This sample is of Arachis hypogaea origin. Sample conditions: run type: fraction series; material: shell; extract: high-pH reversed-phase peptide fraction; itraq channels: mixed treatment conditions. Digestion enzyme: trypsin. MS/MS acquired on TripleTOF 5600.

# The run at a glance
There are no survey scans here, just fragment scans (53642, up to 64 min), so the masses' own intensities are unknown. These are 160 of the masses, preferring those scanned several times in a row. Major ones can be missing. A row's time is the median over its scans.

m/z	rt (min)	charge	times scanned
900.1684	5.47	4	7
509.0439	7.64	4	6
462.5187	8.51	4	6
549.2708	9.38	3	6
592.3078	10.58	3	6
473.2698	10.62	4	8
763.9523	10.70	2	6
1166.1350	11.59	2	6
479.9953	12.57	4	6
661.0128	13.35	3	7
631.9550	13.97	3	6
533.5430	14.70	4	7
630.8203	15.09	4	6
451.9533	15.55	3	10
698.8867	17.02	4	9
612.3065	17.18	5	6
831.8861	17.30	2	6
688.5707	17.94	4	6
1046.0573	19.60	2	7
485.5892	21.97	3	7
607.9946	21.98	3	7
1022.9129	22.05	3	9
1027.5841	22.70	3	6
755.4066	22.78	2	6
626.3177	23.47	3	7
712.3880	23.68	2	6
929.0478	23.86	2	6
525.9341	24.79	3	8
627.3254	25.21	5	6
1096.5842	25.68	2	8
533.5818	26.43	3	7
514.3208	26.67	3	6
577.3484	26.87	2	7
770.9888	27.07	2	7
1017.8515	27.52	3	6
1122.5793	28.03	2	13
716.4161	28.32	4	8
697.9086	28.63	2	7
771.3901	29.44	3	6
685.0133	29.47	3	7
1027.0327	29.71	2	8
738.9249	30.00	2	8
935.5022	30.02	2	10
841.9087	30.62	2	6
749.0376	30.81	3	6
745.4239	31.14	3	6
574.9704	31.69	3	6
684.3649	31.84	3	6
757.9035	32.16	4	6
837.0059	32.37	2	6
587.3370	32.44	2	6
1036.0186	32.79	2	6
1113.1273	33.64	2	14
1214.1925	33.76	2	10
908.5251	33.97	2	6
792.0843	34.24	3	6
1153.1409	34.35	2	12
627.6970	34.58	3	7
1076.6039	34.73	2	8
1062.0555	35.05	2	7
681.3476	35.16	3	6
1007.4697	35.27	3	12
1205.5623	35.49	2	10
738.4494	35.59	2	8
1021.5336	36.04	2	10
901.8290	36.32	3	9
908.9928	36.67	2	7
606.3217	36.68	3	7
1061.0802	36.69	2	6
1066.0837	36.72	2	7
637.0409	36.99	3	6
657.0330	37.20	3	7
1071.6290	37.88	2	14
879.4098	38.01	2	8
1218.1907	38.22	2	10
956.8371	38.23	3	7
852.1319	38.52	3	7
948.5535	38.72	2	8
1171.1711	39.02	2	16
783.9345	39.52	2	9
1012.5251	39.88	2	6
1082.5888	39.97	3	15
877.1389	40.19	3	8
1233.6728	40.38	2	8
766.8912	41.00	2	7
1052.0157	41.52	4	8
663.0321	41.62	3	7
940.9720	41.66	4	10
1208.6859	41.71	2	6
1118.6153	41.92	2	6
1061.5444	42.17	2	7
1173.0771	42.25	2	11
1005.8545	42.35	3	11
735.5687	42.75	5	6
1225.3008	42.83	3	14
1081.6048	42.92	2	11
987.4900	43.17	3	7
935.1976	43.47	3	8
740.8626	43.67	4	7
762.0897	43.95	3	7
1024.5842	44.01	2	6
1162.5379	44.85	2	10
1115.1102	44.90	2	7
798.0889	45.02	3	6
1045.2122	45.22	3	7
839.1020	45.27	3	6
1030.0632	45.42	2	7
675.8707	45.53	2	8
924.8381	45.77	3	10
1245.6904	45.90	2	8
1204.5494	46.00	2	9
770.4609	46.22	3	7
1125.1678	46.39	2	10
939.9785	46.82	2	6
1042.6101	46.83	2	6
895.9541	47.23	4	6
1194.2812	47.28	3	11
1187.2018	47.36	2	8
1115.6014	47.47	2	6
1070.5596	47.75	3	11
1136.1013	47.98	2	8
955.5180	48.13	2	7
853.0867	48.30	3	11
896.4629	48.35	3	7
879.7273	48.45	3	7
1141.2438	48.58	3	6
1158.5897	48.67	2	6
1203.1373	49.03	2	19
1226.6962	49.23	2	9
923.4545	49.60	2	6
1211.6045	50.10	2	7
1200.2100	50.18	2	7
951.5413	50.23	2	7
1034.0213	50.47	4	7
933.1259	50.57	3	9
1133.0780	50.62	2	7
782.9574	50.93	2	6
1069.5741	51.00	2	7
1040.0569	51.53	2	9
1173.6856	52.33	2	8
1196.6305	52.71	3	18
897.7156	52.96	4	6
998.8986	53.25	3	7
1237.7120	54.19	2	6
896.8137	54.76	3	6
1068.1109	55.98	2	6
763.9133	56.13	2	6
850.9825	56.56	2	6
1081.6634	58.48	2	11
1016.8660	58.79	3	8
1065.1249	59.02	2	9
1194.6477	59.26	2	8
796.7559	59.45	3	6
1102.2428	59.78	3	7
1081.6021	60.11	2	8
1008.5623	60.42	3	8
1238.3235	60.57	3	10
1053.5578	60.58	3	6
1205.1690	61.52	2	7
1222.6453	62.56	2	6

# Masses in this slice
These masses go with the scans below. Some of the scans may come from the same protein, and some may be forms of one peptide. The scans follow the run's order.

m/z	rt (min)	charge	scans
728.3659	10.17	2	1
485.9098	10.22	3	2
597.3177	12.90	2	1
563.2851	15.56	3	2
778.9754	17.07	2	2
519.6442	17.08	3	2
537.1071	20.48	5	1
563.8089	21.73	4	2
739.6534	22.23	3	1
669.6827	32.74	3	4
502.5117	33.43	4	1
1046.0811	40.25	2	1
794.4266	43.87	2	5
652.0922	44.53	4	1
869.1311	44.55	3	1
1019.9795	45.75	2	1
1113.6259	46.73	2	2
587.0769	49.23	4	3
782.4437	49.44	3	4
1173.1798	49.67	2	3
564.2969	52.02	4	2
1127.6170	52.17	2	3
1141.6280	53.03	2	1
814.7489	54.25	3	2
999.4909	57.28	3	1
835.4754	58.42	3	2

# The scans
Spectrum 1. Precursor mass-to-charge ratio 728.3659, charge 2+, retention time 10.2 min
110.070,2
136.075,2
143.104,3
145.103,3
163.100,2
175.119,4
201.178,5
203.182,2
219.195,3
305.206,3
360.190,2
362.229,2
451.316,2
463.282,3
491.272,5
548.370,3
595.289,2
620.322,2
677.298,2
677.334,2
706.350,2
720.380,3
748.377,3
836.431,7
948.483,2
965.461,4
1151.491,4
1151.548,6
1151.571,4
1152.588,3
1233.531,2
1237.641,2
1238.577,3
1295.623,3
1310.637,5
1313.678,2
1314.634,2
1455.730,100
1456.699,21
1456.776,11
Interpretation: [iTRAQ8plex]-GEEGALSMTTR
Posterior probability: 0.99
Other contenders: none
Source protein: Anthranilate phosphoribosyltransferase (Ahy_B03g062816, A0A444ZVD6)
Assigned peaks:
mz,ion
175.119,y1
360.190,y3-NH3
362.229,b1
463.282,a2
491.272,b2
595.289,y5
620.322,b3
677.334,b4
720.380,a5
748.377,b5
836.431,y8
948.483,b7
965.461,y9
1455.730,p

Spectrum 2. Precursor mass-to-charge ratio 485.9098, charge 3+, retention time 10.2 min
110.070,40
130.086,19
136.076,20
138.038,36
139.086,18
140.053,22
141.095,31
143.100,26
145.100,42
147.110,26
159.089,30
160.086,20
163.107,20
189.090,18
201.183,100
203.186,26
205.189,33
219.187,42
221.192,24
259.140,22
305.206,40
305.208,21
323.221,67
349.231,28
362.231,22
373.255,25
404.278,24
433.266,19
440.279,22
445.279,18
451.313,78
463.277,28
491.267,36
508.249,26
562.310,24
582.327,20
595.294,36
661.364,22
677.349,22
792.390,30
Same neutral mass as scan 1, at another charge and at about the same time. The peaks in common include scan 1's b1, b2, b4 and y5.
Interpretation: [iTRAQ8plex]-GEEGALSMTTR
Posterior probability: 0.99
Other contenders: none
Source protein: Anthranilate phosphoribosyltransferase (Ahy_B03g062816, A0A444ZVD6)
Assigned peaks:
mz,ion
259.140,y2-NH3
305.208,tag ion
362.231,b1
463.277,a2
491.267,b2
508.249,y4
595.294,y5
677.349,b4

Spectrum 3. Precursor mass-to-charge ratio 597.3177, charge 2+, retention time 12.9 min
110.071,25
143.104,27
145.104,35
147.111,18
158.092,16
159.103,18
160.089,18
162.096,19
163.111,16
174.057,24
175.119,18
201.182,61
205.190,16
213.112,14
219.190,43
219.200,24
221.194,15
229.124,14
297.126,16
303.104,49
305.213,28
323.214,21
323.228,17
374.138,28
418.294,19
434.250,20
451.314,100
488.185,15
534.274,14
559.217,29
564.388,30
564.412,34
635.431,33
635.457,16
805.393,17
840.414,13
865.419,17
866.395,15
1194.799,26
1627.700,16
Interpretation: [Acetyl]-MEANAAIK[iTRAQ8plex]
Posterior probability: 0.99
Other contenders: none
Source protein: E3 ubiquitin-protein ligase PRT1 (Ahy_B06g084168, A0A444YRB9)
Assigned peaks:
mz,ion
174.057,b1
303.104,b2
305.213,tag ion
374.138,b3
451.314,y1
488.185,b4
559.217,b5
564.412,y2
635.431,y3

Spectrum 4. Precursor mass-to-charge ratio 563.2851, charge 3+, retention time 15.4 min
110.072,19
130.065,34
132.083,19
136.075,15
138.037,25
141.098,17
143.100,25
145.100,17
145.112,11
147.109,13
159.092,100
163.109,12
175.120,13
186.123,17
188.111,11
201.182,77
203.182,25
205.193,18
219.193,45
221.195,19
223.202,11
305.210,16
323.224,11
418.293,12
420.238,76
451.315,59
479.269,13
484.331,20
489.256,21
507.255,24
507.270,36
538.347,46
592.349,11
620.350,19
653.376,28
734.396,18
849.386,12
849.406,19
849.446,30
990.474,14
Interpretation: [iTRAQ8plex]-DSLNDWDSK[iTRAQ8plex]
Posterior probability: 0.99
Other contenders: none
Source protein: 3,4-dihydroxy-2-butanone kinase (Ahy_B05g075600, A0A444Z1I5)
Assigned peaks:
mz,ion
159.092,W immonium
305.210,tag ion
420.238,b1
451.315,y1
489.256,b2-H2O
507.270,b2
538.347,y2
620.350,b3
653.376,y3
734.396,b4

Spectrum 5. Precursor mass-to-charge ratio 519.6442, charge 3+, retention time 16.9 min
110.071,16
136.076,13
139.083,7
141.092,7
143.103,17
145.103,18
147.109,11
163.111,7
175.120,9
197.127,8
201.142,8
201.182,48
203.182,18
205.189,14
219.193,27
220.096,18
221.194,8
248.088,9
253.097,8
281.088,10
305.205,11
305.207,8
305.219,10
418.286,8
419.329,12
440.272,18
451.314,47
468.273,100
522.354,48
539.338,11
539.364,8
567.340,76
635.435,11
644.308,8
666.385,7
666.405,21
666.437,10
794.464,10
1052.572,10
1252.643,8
Interpretation: [iTRAQ8plex]-YVVQQLAK[iTRAQ8plex]
Posterior probability: 0.99
Other contenders: none
Source protein: NAD-dependent epimerase/dehydratase domain-containing protein (Ahy_B02g058827, A0A445AFH3)
Assigned peaks:
mz,ion
136.076,Y immonium
451.314,y1
468.273,b1
522.354,y2
567.340,b2
635.435,y3
666.405,b3
794.464,b4

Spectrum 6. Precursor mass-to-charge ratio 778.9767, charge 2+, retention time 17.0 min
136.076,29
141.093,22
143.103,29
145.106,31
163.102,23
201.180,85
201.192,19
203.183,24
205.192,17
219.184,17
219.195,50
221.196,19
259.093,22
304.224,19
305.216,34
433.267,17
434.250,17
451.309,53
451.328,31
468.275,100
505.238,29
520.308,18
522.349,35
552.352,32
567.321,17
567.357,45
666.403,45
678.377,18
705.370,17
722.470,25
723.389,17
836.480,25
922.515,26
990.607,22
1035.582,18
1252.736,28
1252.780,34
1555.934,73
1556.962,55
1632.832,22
Same neutral mass as scan 5, in a different charge state and at about the same time. The peaks in common include that scan's b1, b3, y1 and y2.
Interpretation: [iTRAQ8plex]-YVVQQLAK[iTRAQ8plex]
Posterior probability: 0.99
Other contenders: none
Source protein: NAD-dependent epimerase/dehydratase domain-containing protein (Ahy_B02g058827, A0A445AFH3)
Assigned peaks:
mz,ion
136.076,Y immonium
451.309,y1
468.275,b1
522.349,y2
666.403,b3
922.515,b5
990.607,y6

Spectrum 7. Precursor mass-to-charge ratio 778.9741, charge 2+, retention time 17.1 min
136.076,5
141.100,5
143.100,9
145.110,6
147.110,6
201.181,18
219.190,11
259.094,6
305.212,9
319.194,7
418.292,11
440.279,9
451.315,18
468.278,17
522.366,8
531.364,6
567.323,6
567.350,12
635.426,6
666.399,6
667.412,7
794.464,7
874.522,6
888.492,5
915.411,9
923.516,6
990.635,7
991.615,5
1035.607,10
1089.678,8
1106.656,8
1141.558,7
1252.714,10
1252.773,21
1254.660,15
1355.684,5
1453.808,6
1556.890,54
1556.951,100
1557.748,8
The same neutral mass as scan 5, in a different charge state and at about the same time. Recurring here: scan 5's b1, b2, b4 and y1.
Interpretation: [iTRAQ8plex]-YVVQQLAK[iTRAQ8plex]
Posterior probability: 0.99
Other contenders: none
Source protein: NAD-dependent epimerase/dehydratase domain-containing protein (Ahy_B02g058827, A0A445AFH3)
Assigned peaks:
mz,ion
136.076,Y immonium
305.212,tag ion
440.279,a1
451.315,y1
468.278,b1
567.350,b2
794.464,b4
874.522,y5-NH3
990.635,y6
1035.607,b6
1089.678,y7
1106.656,b7
1556.951,p

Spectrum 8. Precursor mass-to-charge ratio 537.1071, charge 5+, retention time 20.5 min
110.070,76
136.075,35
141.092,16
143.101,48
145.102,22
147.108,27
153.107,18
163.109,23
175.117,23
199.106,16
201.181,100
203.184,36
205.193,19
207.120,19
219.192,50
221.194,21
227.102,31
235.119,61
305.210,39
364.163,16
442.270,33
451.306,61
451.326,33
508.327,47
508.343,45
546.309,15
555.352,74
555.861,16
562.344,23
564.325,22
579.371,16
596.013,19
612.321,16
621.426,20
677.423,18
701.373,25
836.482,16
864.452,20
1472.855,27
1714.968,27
Interpretation: [iTRAQ8plex]-GTTLK[iTRAQ8plex]PHELEAFQLGK[iTRAQ8plex]
Posterior probability: 0.99
Other contenders: none
Source protein: Glabrous enhancer-binding protein-like DBD domain-containing protein (Ahy_A06g029584, A0A445CTY4)
Assigned peaks:
mz,ion
110.070,H immonium
305.210,tag ion
364.163,int(PHE)
451.326,y1
508.343,y2
546.309,b3-H2O
555.352,b5(2+)
564.325,b3
596.013,b11(3+)
621.426,y3
677.423,b4
1472.855,b8
1714.968,b10

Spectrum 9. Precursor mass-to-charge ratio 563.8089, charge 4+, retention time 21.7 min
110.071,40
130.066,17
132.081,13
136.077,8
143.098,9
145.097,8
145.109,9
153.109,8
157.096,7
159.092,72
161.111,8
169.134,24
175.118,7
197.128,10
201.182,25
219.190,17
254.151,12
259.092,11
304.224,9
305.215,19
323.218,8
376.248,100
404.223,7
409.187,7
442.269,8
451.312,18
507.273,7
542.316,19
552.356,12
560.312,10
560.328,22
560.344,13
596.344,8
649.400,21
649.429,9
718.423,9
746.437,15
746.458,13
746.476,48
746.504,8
Interpretation: [iTRAQ8plex]-APSWPVGVDGVHPPTK[iTRAQ8plex]
Posterior probability: 0.90
Other contenders: none
Source protein: 3,4-dihydroxy-2-butanone kinase (Ahy_B05g075600, A0A444Z1I5)
Assigned peaks:
mz,ion
110.071,H immonium
157.096,int(VG)
159.092,W immonium
169.134,int(PV-CO)
197.128,int(PV)
376.248,b1
442.269,y5(2+)
451.312,y1
542.316,b3-H2O
552.356,y2
560.328,b3
649.429,y3
746.476,y4

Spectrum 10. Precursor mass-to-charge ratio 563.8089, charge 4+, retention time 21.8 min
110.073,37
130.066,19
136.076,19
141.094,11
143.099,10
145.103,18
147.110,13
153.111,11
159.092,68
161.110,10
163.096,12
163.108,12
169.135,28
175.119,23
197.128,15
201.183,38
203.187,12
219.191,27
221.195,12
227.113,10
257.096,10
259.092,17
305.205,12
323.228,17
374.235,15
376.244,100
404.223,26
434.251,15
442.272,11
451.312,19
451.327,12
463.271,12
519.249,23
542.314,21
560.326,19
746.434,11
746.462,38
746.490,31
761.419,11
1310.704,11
The same precursor as scan 9 and at about the same time. Recurring here: scan 9's b1, b3, y1 and y4.
Interpretation: [iTRAQ8plex]-APSWPVGVDGVHPPTK[iTRAQ8plex]
Posterior probability: 0.90
Other contenders: none
Source protein: 3,4-dihydroxy-2-butanone kinase (Ahy_B05g075600, A0A444Z1I5)
Assigned peaks:
mz,ion
159.092,W immonium
376.244,b1
451.312,y1
542.314,b3-H2O
560.326,b3
746.462,y4

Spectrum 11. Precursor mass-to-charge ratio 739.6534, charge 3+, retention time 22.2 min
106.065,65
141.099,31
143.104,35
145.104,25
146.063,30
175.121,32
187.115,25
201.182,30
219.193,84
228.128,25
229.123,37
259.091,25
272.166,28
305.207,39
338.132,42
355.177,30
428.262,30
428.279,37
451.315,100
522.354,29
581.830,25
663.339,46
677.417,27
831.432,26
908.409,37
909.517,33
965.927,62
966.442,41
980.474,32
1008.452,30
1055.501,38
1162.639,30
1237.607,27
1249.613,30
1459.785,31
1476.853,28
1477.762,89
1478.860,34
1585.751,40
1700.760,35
Interpretation: [Acetyl]-MIDDDMEAGSLGPYHDRPR
Posterior probability: 0.90
Other contenders: none
Source protein: H(+)-exporting diphosphatase (Ahy_B04g068923, A0A444ZB15)
Assigned peaks:
mz,ion
146.063,a1
175.121,y1
428.279,y3
663.339,y12(2+)
908.409,y16(2+)
965.927,y17(2+)
980.474,y8-NH3
1237.607,y11-NH3
1585.751,y14
1700.760,y15

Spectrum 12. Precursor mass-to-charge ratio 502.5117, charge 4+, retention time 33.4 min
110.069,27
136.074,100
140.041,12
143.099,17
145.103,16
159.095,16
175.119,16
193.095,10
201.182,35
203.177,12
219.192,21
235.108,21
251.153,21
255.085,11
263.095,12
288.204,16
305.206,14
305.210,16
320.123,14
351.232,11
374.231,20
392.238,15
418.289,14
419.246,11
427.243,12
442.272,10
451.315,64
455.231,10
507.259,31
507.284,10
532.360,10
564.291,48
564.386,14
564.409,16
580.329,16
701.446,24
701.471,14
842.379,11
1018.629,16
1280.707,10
Interpretation: [iTRAQ8plex]-SDGYDFGFLHIK[iTRAQ8plex]
Posterior probability: 0.99
Other contenders: none
Source protein: Metalloenzyme domain-containing protein (Ahy_A04g017392, A0A445DAY3)
Assigned peaks:
mz,ion
110.069,H immonium
136.074,Y immonium
305.210,tag ion
320.123,int(DFG)
351.232,y3(2+)
392.238,b1
451.315,y1
507.259,b2
564.291,b3
564.409,y2
701.471,y3
842.379,b5
1018.629,y6
1280.707,y8

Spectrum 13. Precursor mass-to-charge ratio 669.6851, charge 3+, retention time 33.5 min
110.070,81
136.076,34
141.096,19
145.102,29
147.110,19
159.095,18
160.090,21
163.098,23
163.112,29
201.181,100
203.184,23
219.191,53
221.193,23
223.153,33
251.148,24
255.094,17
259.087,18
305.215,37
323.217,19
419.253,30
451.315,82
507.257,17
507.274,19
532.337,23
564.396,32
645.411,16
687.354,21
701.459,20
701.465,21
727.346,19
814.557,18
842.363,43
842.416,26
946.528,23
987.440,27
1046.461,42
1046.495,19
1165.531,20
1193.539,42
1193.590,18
Same neutral mass as scan 12, at another charge and at about the same time. Recurring here: scan 12's y1, y2 and y3.
Interpretation: [iTRAQ8plex]-SDGYDFGFLHIK[iTRAQ8plex]
Posterior probability: 0.99
Other contenders: none
Source protein: Metalloenzyme domain-containing protein (Ahy_A04g017392, A0A445DAY3)
Assigned peaks:
mz,ion
110.070,H immonium
136.076,Y immonium
451.315,y1
507.274,b2
564.396,y2
701.459,y3
727.346,b4
814.557,y4
1046.461,b7
1193.539,b8

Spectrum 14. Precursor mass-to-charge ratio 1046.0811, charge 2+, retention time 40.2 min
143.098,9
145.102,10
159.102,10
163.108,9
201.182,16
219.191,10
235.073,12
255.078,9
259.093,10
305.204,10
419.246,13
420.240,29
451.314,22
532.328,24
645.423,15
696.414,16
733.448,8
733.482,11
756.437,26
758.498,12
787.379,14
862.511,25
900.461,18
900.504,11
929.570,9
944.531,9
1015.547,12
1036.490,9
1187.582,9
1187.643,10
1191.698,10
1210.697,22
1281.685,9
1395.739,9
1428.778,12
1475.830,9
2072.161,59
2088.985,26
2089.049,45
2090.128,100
Interpretation: [iTRAQ8plex]-N[Deamidated]YGFLPLIGDGSTK[iTRAQ8plex]
Posterior probability: 0.70
Other contenders: none
Source protein: NAD-dependent epimerase/dehydratase domain-containing protein (Ahy_B02g058827, A0A445AFH3), if the peptide is right
Assigned peaks:
mz,ion
420.240,b1
451.314,y1
696.414,y4
787.379,b4
900.461,b5
1191.698,y9
1395.739,b10

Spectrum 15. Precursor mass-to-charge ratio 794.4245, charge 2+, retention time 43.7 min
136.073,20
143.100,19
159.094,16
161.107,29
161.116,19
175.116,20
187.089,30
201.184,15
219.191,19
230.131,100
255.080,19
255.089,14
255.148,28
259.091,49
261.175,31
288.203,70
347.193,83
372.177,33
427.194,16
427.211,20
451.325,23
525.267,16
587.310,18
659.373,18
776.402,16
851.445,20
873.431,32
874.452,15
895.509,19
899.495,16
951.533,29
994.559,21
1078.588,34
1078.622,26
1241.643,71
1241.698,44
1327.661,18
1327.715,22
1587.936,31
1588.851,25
Interpretation: no reliable match

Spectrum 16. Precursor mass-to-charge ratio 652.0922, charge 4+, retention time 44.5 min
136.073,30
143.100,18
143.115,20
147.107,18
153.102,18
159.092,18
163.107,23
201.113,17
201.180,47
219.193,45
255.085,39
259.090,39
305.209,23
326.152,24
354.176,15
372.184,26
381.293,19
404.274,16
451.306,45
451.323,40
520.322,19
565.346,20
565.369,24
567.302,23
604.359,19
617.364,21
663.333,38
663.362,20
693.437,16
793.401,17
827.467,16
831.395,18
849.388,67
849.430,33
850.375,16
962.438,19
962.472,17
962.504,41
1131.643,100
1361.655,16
Interpretation: [iTRAQ8plex]-GWDEGILGGDGIPPMLQGGK[iTRAQ8plex]
Posterior probability: 0.90
Other contenders: none
Source protein: peptidylprolyl isomerase (Ahy_A03g010332, A0A445DLT6)
Assigned peaks:
mz,ion
159.092,W immonium
305.209,tag ion
326.152,int(PPM)
451.323,y1
520.322,a2
565.369,y3
663.333,b3
831.395,b5-H2O
849.388,b5
962.504,b6
1131.643,y8
1361.655,b11

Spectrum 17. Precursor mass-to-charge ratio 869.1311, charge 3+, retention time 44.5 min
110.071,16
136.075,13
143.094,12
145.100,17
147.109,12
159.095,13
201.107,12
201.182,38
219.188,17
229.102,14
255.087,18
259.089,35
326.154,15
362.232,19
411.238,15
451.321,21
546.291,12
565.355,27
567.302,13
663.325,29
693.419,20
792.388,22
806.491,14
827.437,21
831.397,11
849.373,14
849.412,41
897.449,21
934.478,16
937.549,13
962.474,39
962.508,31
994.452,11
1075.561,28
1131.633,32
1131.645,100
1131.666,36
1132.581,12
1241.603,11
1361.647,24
The same neutral mass as scan 16, at another charge and at about the same time. The peaks in common include that scan's b3, b11, y1, y3 and y8.
Interpretation: [iTRAQ8plex]-GWDEGILGGDGIPPMLQGGK[iTRAQ8plex]
Posterior probability: 0.99
Other contenders: none
Source protein: peptidylprolyl isomerase (Ahy_A03g010332, A0A445DLT6)
Assigned peaks:
mz,ion
326.154,int(PPM)
362.232,b1
451.321,y1
565.355,y3
663.325,b3
693.419,y4
792.388,b4
806.491,y5
831.397,b5-H2O
849.412,b5
937.549,y6
962.474,b6
1075.561,b7
1131.645,y8
1132.581,b8
1361.647,b11

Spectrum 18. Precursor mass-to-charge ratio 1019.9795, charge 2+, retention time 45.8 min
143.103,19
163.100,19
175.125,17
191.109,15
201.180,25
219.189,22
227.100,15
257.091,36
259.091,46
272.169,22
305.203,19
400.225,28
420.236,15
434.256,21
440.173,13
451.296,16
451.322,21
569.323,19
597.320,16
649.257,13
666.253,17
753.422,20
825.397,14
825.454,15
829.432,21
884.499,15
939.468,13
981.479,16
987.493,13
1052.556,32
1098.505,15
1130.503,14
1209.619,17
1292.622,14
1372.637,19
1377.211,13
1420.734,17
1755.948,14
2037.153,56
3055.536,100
Interpretation: unassigned

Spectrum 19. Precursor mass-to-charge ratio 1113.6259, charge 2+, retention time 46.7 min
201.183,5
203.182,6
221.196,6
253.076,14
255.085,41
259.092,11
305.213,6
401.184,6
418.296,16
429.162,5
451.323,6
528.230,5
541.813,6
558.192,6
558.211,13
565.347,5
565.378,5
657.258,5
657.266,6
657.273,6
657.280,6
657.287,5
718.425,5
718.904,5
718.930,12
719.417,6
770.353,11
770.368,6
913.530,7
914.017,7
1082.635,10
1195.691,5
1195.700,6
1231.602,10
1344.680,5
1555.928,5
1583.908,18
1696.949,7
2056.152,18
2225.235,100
Interpretation: [iTRAQ8plex]-IFPAVLDVENPEFK[iTRAQ8plex]
Posterior probability: 0.60
Other contenders: none
Source protein: magnesium-protoporphyrin IX monomethyl ester (oxidative) cyclase (Ahy_A06g028816, A0A445CRY0), if the peptide is right
Assigned peaks:
mz,ion
305.213,tag ion
418.296,b1
451.323,y1

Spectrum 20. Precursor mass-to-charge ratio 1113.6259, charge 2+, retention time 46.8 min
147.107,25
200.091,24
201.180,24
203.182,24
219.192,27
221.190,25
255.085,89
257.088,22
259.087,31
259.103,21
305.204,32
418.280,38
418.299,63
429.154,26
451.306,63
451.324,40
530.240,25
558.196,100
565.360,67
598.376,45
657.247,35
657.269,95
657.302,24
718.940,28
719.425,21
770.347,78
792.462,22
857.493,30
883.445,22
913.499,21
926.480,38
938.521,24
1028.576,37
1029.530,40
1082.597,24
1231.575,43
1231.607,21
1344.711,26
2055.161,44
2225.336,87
Interpretation: [iTRAQ8plex]-IFPAVLDVENPEFK[iTRAQ8plex]
Posterior probability: 0.90
Other contenders: none
Source protein: magnesium-protoporphyrin IX monomethyl ester (oxidative) cyclase (Ahy_A06g028816, A0A445CRY0)
Assigned peaks:
mz,ion
418.299,b1
451.324,y1
565.360,b2
598.376,y2
938.521,y5

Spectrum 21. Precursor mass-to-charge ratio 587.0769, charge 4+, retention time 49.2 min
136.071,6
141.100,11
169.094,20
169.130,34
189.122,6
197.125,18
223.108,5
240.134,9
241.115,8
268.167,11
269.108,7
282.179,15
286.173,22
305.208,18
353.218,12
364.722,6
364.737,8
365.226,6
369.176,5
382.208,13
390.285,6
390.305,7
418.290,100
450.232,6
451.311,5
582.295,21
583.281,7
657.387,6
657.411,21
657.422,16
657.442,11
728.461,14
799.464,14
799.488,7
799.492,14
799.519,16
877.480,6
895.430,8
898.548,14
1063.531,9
Interpretation: [iTRAQ8plex]-IPAAAAVPALANDIEAPAVPVA
Posterior probability: 0.90
Other contenders: none
Source protein: a variant or close relative of 40S ribosomal protein S3 (Ahy_A01g001693, A0A0A6ZDX8)
Assigned peaks:
mz,ion
189.122,y2
240.134,int(PAA)
282.179,int(PAL)
286.173,y3
305.208,tag ion
353.218,int(PALA)
369.176,int(EAPA)
382.208,int(PAAAA)
390.305,a1
418.290,b1
657.422,b4
728.461,b5
799.492,b6
898.548,b7

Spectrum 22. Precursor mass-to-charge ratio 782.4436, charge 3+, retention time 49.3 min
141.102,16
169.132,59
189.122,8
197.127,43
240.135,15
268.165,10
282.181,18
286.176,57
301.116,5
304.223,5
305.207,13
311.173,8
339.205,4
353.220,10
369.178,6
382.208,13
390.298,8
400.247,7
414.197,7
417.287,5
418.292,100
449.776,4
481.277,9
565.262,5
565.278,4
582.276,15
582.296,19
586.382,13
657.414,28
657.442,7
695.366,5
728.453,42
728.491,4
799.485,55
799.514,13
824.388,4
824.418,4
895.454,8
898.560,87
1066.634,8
Same neutral mass as scan 21, in a different charge state and at about the same time. The peaks in common include that scan's b1, b4, b5, b6, b7, y2 and y3.
Interpretation: [iTRAQ8plex]-IPAAAAVPALANDIEAPAVPVA
Posterior probability: 0.90
Other contenders: none
Source protein: a variant or close relative of 40S ribosomal protein S3 (Ahy_A01g001693, A0A0A6ZDX8)
Assigned peaks:
mz,ion
169.132,int(VP-CO)
189.122,y2
197.127,int(VP)
268.165,y3-H2O
286.176,y3
305.207,tag ion
382.208,int(PAAAA)
390.298,a1
414.197,int(LAND)
418.292,b1
586.382,b3
657.414,b4
728.453,b5
799.485,b6
898.560,b7
1066.634,b9

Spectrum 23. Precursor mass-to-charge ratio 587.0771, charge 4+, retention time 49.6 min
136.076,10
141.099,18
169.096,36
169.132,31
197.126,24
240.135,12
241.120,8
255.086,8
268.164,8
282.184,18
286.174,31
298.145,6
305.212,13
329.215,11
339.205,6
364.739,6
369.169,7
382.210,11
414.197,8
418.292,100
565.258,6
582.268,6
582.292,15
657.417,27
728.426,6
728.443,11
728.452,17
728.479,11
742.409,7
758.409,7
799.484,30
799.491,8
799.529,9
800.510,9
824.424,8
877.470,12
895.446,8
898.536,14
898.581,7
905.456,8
Same precursor as scan 21 and at about the same time. Recurring here: that scan's b1, b4, b5, b6 and y3.
Interpretation: [iTRAQ8plex]-IPAAAAVPALANDIEAPAVPVA
Posterior probability: 0.90
Other contenders: none
Source protein: a variant or close relative of 40S ribosomal protein S3 (Ahy_A01g001693, A0A0A6ZDX8)
Assigned peaks:
mz,ion
268.164,y3-H2O
286.174,y3
305.212,tag ion
414.197,int(LAND)
418.292,b1
657.417,b4
728.452,b5
799.491,b6

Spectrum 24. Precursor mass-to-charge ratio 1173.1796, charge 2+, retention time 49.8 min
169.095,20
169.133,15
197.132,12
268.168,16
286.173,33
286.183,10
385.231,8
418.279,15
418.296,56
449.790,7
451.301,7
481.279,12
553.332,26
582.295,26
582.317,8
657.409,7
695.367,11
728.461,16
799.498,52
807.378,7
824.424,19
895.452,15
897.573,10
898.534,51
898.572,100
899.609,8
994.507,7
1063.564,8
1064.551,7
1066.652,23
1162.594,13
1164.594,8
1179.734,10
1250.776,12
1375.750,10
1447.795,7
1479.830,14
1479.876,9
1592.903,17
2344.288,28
Same neutral mass as scan 22, at another charge and at about the same time. Shared peaks include scan 22's b1, b5, b6, b7, b9 and y3.
Interpretation: [iTRAQ8plex]-IPAAAAVPALANDIEAPAVPVA
Posterior probability: 0.99
Other contenders: none
Source protein: a variant or close relative of 40S ribosomal protein S3 (Ahy_A01g001693, A0A0A6ZDX8)
Assigned peaks:
mz,ion
169.095,int(PA)
286.173,y3
418.296,b1
481.279,int(PAAAAV)
553.332,y6
728.461,b5
799.498,b6
898.572,b7
1066.652,b9
1179.734,b10
1250.776,b11
1447.795,y15
1479.830,b13
1592.903,b14

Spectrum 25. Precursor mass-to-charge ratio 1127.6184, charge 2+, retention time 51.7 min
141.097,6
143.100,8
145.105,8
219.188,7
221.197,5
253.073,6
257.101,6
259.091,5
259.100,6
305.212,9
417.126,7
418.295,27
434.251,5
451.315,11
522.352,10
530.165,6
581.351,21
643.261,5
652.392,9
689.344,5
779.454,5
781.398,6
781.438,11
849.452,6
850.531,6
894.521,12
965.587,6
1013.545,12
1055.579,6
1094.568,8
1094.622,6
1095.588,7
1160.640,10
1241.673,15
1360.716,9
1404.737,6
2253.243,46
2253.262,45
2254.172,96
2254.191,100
Interpretation: [iTRAQ8plex]-LYAEIAEFYAEQAK[iTRAQ8plex]
Posterior probability: 0.99
Other contenders: none
Source protein: Glabrous enhancer-binding protein-like DBD domain-containing protein (Ahy_A06g029584, A0A445CTY4)
Assigned peaks:
mz,ion
305.212,tag ion
418.295,b1
451.315,y1
522.352,y2
581.351,b2
652.392,b3
779.454,y4
781.438,b4
894.521,b5
1013.545,y6
1094.622,b7
1160.640,y7
1241.673,b8
1360.716,y9
1404.737,b9

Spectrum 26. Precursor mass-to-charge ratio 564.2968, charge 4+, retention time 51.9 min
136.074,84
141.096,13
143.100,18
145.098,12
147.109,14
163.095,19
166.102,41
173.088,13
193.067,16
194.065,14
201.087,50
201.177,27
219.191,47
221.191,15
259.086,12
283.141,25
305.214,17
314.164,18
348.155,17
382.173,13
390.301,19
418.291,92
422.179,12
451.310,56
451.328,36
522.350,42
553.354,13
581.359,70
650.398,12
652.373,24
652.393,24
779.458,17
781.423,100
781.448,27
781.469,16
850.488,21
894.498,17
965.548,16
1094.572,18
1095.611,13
Same neutral mass as scan 25, in a different charge state and at about the same time. The peaks in common include that scan's b1, b2, b3, b4, y1, y2 and y4.
Interpretation: [iTRAQ8plex]-LYAEIAEFYAEQAK[iTRAQ8plex]
Posterior probability: 0.99
Other contenders: none
Source protein: Glabrous enhancer-binding protein-like DBD domain-containing protein (Ahy_A06g029584, A0A445CTY4)
Assigned peaks:
mz,ion
136.074,Y immonium
201.087,int(AE)
348.155,int(AEF)
382.173,int(FYA)
390.301,a1
418.291,b1
451.310,y1
522.350,y2
553.354,a2
581.359,b2
650.398,y3
652.393,b3
779.458,y4
781.448,b4
850.488,y5
965.548,b6

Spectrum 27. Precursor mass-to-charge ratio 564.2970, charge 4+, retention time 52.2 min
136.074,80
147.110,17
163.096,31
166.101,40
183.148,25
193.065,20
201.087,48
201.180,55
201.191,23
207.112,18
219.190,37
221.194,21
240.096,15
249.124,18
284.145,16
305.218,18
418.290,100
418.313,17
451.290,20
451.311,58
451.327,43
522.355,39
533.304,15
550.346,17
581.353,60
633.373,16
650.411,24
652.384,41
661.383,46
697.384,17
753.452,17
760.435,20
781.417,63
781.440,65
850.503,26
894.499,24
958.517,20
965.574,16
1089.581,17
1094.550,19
The same precursor as scan 26 and at about the same time. The peaks in common include that scan's b1, b2, b4, y1, y2, y3 and y5.
Interpretation: [iTRAQ8plex]-LYAEIAEFYAEQAK[iTRAQ8plex]
Posterior probability: 0.99
Other contenders: none
Source protein: Glabrous enhancer-binding protein-like DBD domain-containing protein (Ahy_A06g029584, A0A445CTY4)
Assigned peaks:
mz,ion
136.074,Y immonium
418.290,b1
451.311,y1
522.355,y2
581.353,b2
650.411,y3
781.440,b4
850.503,y5
965.574,b6

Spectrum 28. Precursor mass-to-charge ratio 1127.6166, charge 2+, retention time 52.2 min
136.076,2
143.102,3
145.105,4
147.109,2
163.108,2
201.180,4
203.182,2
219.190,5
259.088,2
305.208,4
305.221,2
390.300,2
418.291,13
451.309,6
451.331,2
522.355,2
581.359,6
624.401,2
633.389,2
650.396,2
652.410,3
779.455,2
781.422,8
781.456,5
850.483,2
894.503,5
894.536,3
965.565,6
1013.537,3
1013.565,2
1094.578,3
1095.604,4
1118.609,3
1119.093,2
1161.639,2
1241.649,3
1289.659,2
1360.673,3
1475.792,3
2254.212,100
Same precursor as scan 25 and at about the same time. Recurring here: that scan's b1, b2, b5, b8, y1, y2, y4 and y6.
Interpretation: [iTRAQ8plex]-LYAEIAEFYAEQAK[iTRAQ8plex]
Posterior probability: 0.99
Other contenders: none
Source protein: Glabrous enhancer-binding protein-like DBD domain-containing protein (Ahy_A06g029584, A0A445CTY4)
Assigned peaks:
mz,ion
136.076,Y immonium
390.300,a1
418.291,b1
451.309,y1
522.355,y2
581.359,b2
624.401,a3
633.389,y3-NH3
779.455,y4
850.483,y5
894.536,b5
965.565,b6
1013.565,y6
1118.609,p-H2O(2+)
1119.093,p-NH3(2+)
1241.649,b8
1289.659,y8
1475.792,b10
2254.212,p

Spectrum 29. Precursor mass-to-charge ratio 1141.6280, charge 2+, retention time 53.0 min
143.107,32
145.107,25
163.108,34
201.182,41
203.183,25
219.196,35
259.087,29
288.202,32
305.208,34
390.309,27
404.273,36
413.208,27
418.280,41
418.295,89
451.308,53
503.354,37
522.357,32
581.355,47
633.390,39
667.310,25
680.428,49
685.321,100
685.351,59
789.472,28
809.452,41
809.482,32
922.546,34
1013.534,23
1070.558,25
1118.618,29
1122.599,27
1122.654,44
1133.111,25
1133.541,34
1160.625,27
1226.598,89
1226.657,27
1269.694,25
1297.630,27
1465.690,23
Interpretation: [iTRAQ8plex]-LYVEIAEFYAEQAK[iTRAQ8plex]
Posterior probability: 0.99
Other contenders: none
Source protein: a variant or close relative of Glabrous enhancer-binding protein-like DBD domain-containing protein (Ahy_A06g029584, A0A445CTY4)
Assigned peaks:
mz,ion
390.309,a1
418.295,b1
522.357,y2
581.355,b2
633.390,y3-NH3
680.428,b3
809.482,b4
922.546,b5
1122.654,b7
1133.111,p-NH3(2+)
1160.625,y7
1269.694,b8

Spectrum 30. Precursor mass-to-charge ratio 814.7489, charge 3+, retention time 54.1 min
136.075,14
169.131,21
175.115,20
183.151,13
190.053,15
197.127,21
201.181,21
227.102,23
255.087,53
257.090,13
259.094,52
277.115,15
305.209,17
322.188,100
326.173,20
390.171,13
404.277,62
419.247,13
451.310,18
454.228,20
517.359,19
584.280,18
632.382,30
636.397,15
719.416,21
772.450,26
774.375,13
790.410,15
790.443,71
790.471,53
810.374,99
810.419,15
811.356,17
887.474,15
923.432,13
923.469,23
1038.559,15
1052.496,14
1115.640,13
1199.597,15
Interpretation: [iTRAQ8plex]-VLDSAPVEQFEIPEFDFR
Posterior probability: 0.99
Other contenders: none
Source protein: Anthranilate phosphoribosyltransferase (Ahy_B03g062816, A0A444ZVD6)
Assigned peaks:
mz,ion
169.131,int(PV-CO)
175.115,y1
197.127,int(PV)
227.102,int(PE)
277.115,int(FE)
305.209,tag ion
322.188,y2
404.277,b1
454.228,int(PVEQ)
517.359,b2
584.280,y4
632.382,b3
719.416,b4
772.450,b5-H2O
790.471,b5
810.374,y6
923.469,y7
1052.496,y8
1115.640,b8
1199.597,y9

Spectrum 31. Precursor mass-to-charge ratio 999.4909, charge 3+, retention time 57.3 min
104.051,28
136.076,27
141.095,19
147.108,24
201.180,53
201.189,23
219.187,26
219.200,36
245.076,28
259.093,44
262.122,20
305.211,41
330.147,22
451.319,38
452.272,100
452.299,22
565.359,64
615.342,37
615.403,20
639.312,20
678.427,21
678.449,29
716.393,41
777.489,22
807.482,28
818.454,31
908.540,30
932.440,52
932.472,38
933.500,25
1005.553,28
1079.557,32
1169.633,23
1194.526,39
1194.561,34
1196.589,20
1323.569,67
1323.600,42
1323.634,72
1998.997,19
Interpretation: [iTRAQ8plex]-FYTTDFDEMEMLFNTEINK[iTRAQ8plex]
Posterior probability: 0.99
Other contenders: none
Source protein: magnesium-protoporphyrin IX monomethyl ester (oxidative) cyclase (Ahy_A06g028816, A0A445CRY0)
Assigned peaks:
mz,ion
104.051,M immonium
136.076,Y immonium
305.211,tag ion
451.319,y1
565.359,y2
615.342,b2
678.449,y3
716.393,b3
807.482,y4
908.540,y5
932.472,b5
1005.553,y6-NH3
1169.633,y7
1194.561,b7
1323.600,b8

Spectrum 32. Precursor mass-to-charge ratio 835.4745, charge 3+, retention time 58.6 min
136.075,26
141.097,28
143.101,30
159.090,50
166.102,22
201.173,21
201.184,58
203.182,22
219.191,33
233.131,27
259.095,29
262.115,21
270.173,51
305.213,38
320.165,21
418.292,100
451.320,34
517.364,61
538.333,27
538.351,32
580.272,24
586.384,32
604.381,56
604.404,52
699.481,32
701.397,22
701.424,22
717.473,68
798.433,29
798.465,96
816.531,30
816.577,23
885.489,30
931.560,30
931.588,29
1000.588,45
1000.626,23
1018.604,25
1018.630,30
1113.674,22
Interpretation: [iTRAQ8plex]-LVSLVDSLNFNLSPYSK[iTRAQ8plex]
Posterior probability: 0.99
Other contenders: none
Source protein: GDSL esterase/lipase (Ahy_A10g051274, A0A445BCB9)
Assigned peaks:
mz,ion
136.075,Y immonium
305.213,tag ion
418.292,b1
451.320,y1
517.364,b2
538.351,y2
586.384,b3-H2O
604.404,b3
699.481,b4-H2O
701.424,y3
717.473,b4
798.465,y4
885.489,y5
931.588,b6
1000.588,b7-H2O
1018.604,b7
1113.674,b8-H2O

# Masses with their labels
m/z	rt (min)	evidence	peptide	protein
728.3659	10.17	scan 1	[iTRAQ8plex]-GEEGALSMTTR	Anthranilate phosphoribosyltransferase (A0A444ZVD6)
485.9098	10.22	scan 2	[iTRAQ8plex]-GEEGALSMTTR	Anthranilate phosphoribosyltransferase (A0A444ZVD6)
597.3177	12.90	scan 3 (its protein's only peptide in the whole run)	[Acetyl]-MEANAAIK[iTRAQ8plex]	E3 ubiquitin-protein ligase PRT1 (A0A444YRB9) (rests on one peptide)
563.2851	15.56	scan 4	[iTRAQ8plex]-DSLNDWDSK[iTRAQ8plex]	3,4-dihydroxy-2-butanone kinase (A0A444Z1I5)
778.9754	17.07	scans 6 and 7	[iTRAQ8plex]-YVVQQLAK[iTRAQ8plex]	NAD-dependent epimerase/dehydratase domain-containing protein (A0A445AFH3)
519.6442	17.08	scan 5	[iTRAQ8plex]-YVVQQLAK[iTRAQ8plex]	NAD-dependent epimerase/dehydratase domain-containing protein (A0A445AFH3)
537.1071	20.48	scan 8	[iTRAQ8plex]-GTTLK[iTRAQ8plex]PHELEAFQLGK[iTRAQ8plex]	Glabrous enhancer-binding protein-like DBD domain-containing protein (A0A445CTY4)
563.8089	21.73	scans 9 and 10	[iTRAQ8plex]-APSWPVGVDGVHPPTK[iTRAQ8plex]	3,4-dihydroxy-2-butanone kinase (A0A444Z1I5)
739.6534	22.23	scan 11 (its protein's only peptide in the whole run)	[Acetyl]-MIDDDMEAGSLGPYHDRPR	H(+)-exporting diphosphatase (A0A444ZB15) (rests on one peptide)
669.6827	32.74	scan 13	[iTRAQ8plex]-SDGYDFGFLHIK[iTRAQ8plex]	Metalloenzyme domain-containing protein (A0A445DAY3)
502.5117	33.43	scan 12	[iTRAQ8plex]-SDGYDFGFLHIK[iTRAQ8plex]	Metalloenzyme domain-containing protein (A0A445DAY3)
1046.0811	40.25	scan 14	[iTRAQ8plex]-N[Deamidated]YGFLPLIGDGSTK[iTRAQ8plex] (uncertain)	NAD-dependent epimerase/dehydratase domain-containing protein (A0A445AFH3), if the peptide is right
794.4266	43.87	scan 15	no label	-
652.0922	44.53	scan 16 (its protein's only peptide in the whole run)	[iTRAQ8plex]-GWDEGILGGDGIPPMLQGGK[iTRAQ8plex]	peptidylprolyl isomerase (A0A445DLT6) (rests on one peptide)
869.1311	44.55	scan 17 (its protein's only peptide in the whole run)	[iTRAQ8plex]-GWDEGILGGDGIPPMLQGGK[iTRAQ8plex]	peptidylprolyl isomerase (A0A445DLT6) (rests on one peptide)
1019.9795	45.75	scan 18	no label	-
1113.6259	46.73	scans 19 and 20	[iTRAQ8plex]-IFPAVLDVENPEFK[iTRAQ8plex]	magnesium-protoporphyrin IX monomethyl ester (oxidative) cyclase (A0A445CRY0)
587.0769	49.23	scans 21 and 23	[iTRAQ8plex]-IPAAAAVPALANDIEAPAVPVA	a variant or close relative of 40S ribosomal protein S3 (A0A0A6ZDX8)
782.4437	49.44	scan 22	[iTRAQ8plex]-IPAAAAVPALANDIEAPAVPVA	a variant or close relative of 40S ribosomal protein S3 (A0A0A6ZDX8)
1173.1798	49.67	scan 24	[iTRAQ8plex]-IPAAAAVPALANDIEAPAVPVA	a variant or close relative of 40S ribosomal protein S3 (A0A0A6ZDX8)
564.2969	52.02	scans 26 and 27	[iTRAQ8plex]-LYAEIAEFYAEQAK[iTRAQ8plex]	Glabrous enhancer-binding protein-like DBD domain-containing protein (A0A445CTY4)
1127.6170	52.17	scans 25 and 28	[iTRAQ8plex]-LYAEIAEFYAEQAK[iTRAQ8plex]	Glabrous enhancer-binding protein-like DBD domain-containing protein (A0A445CTY4)
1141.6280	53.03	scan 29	[iTRAQ8plex]-LYVEIAEFYAEQAK[iTRAQ8plex]	a variant or close relative of Glabrous enhancer-binding protein-like DBD domain-containing protein (A0A445CTY4)
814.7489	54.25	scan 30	[iTRAQ8plex]-VLDSAPVEQFEIPEFDFR	Anthranilate phosphoribosyltransferase (A0A444ZVD6)
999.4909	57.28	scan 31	[iTRAQ8plex]-FYTTDFDEMEMLFNTEINK[iTRAQ8plex]	magnesium-protoporphyrin IX monomethyl ester (oxidative) cyclase (A0A445CRY0)
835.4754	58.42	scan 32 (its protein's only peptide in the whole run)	[iTRAQ8plex]-LVSLVDSLNFNLSPYSK[iTRAQ8plex]	GDSL esterase/lipase (A0A445BCB9) (rests on one peptide)

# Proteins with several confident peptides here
- Scans 1, 2 and 30: 2 peptides of Anthranilate phosphoribosyltransferase (Ahy_B03g062816, A0A444ZVD6). These scans cover residues 54-71 and 464-474 of its 606 residues.
- Scans 4, 9 and 10: 2 peptides of 3,4-dihydroxy-2-butanone kinase (Ahy_B05g075600, A0A444Z1I5). These scans cover residues 338-353 and 399-407 of its 592 residues.
- Scans 8, 25, 26, 27, 28 and 29: 3 peptides of Glabrous enhancer-binding protein-like DBD domain-containing protein (Ahy_A06g029584, A0A445CTY4) or of its close relatives.
- Scans 20 and 31: 2 peptides of magnesium-protoporphyrin IX monomethyl ester (oxidative) cyclase (Ahy_A06g028816, A0A445CRY0). These scans cover residues 72-90 and 332-345 of its 411 residues. Scan 19 may belong here too.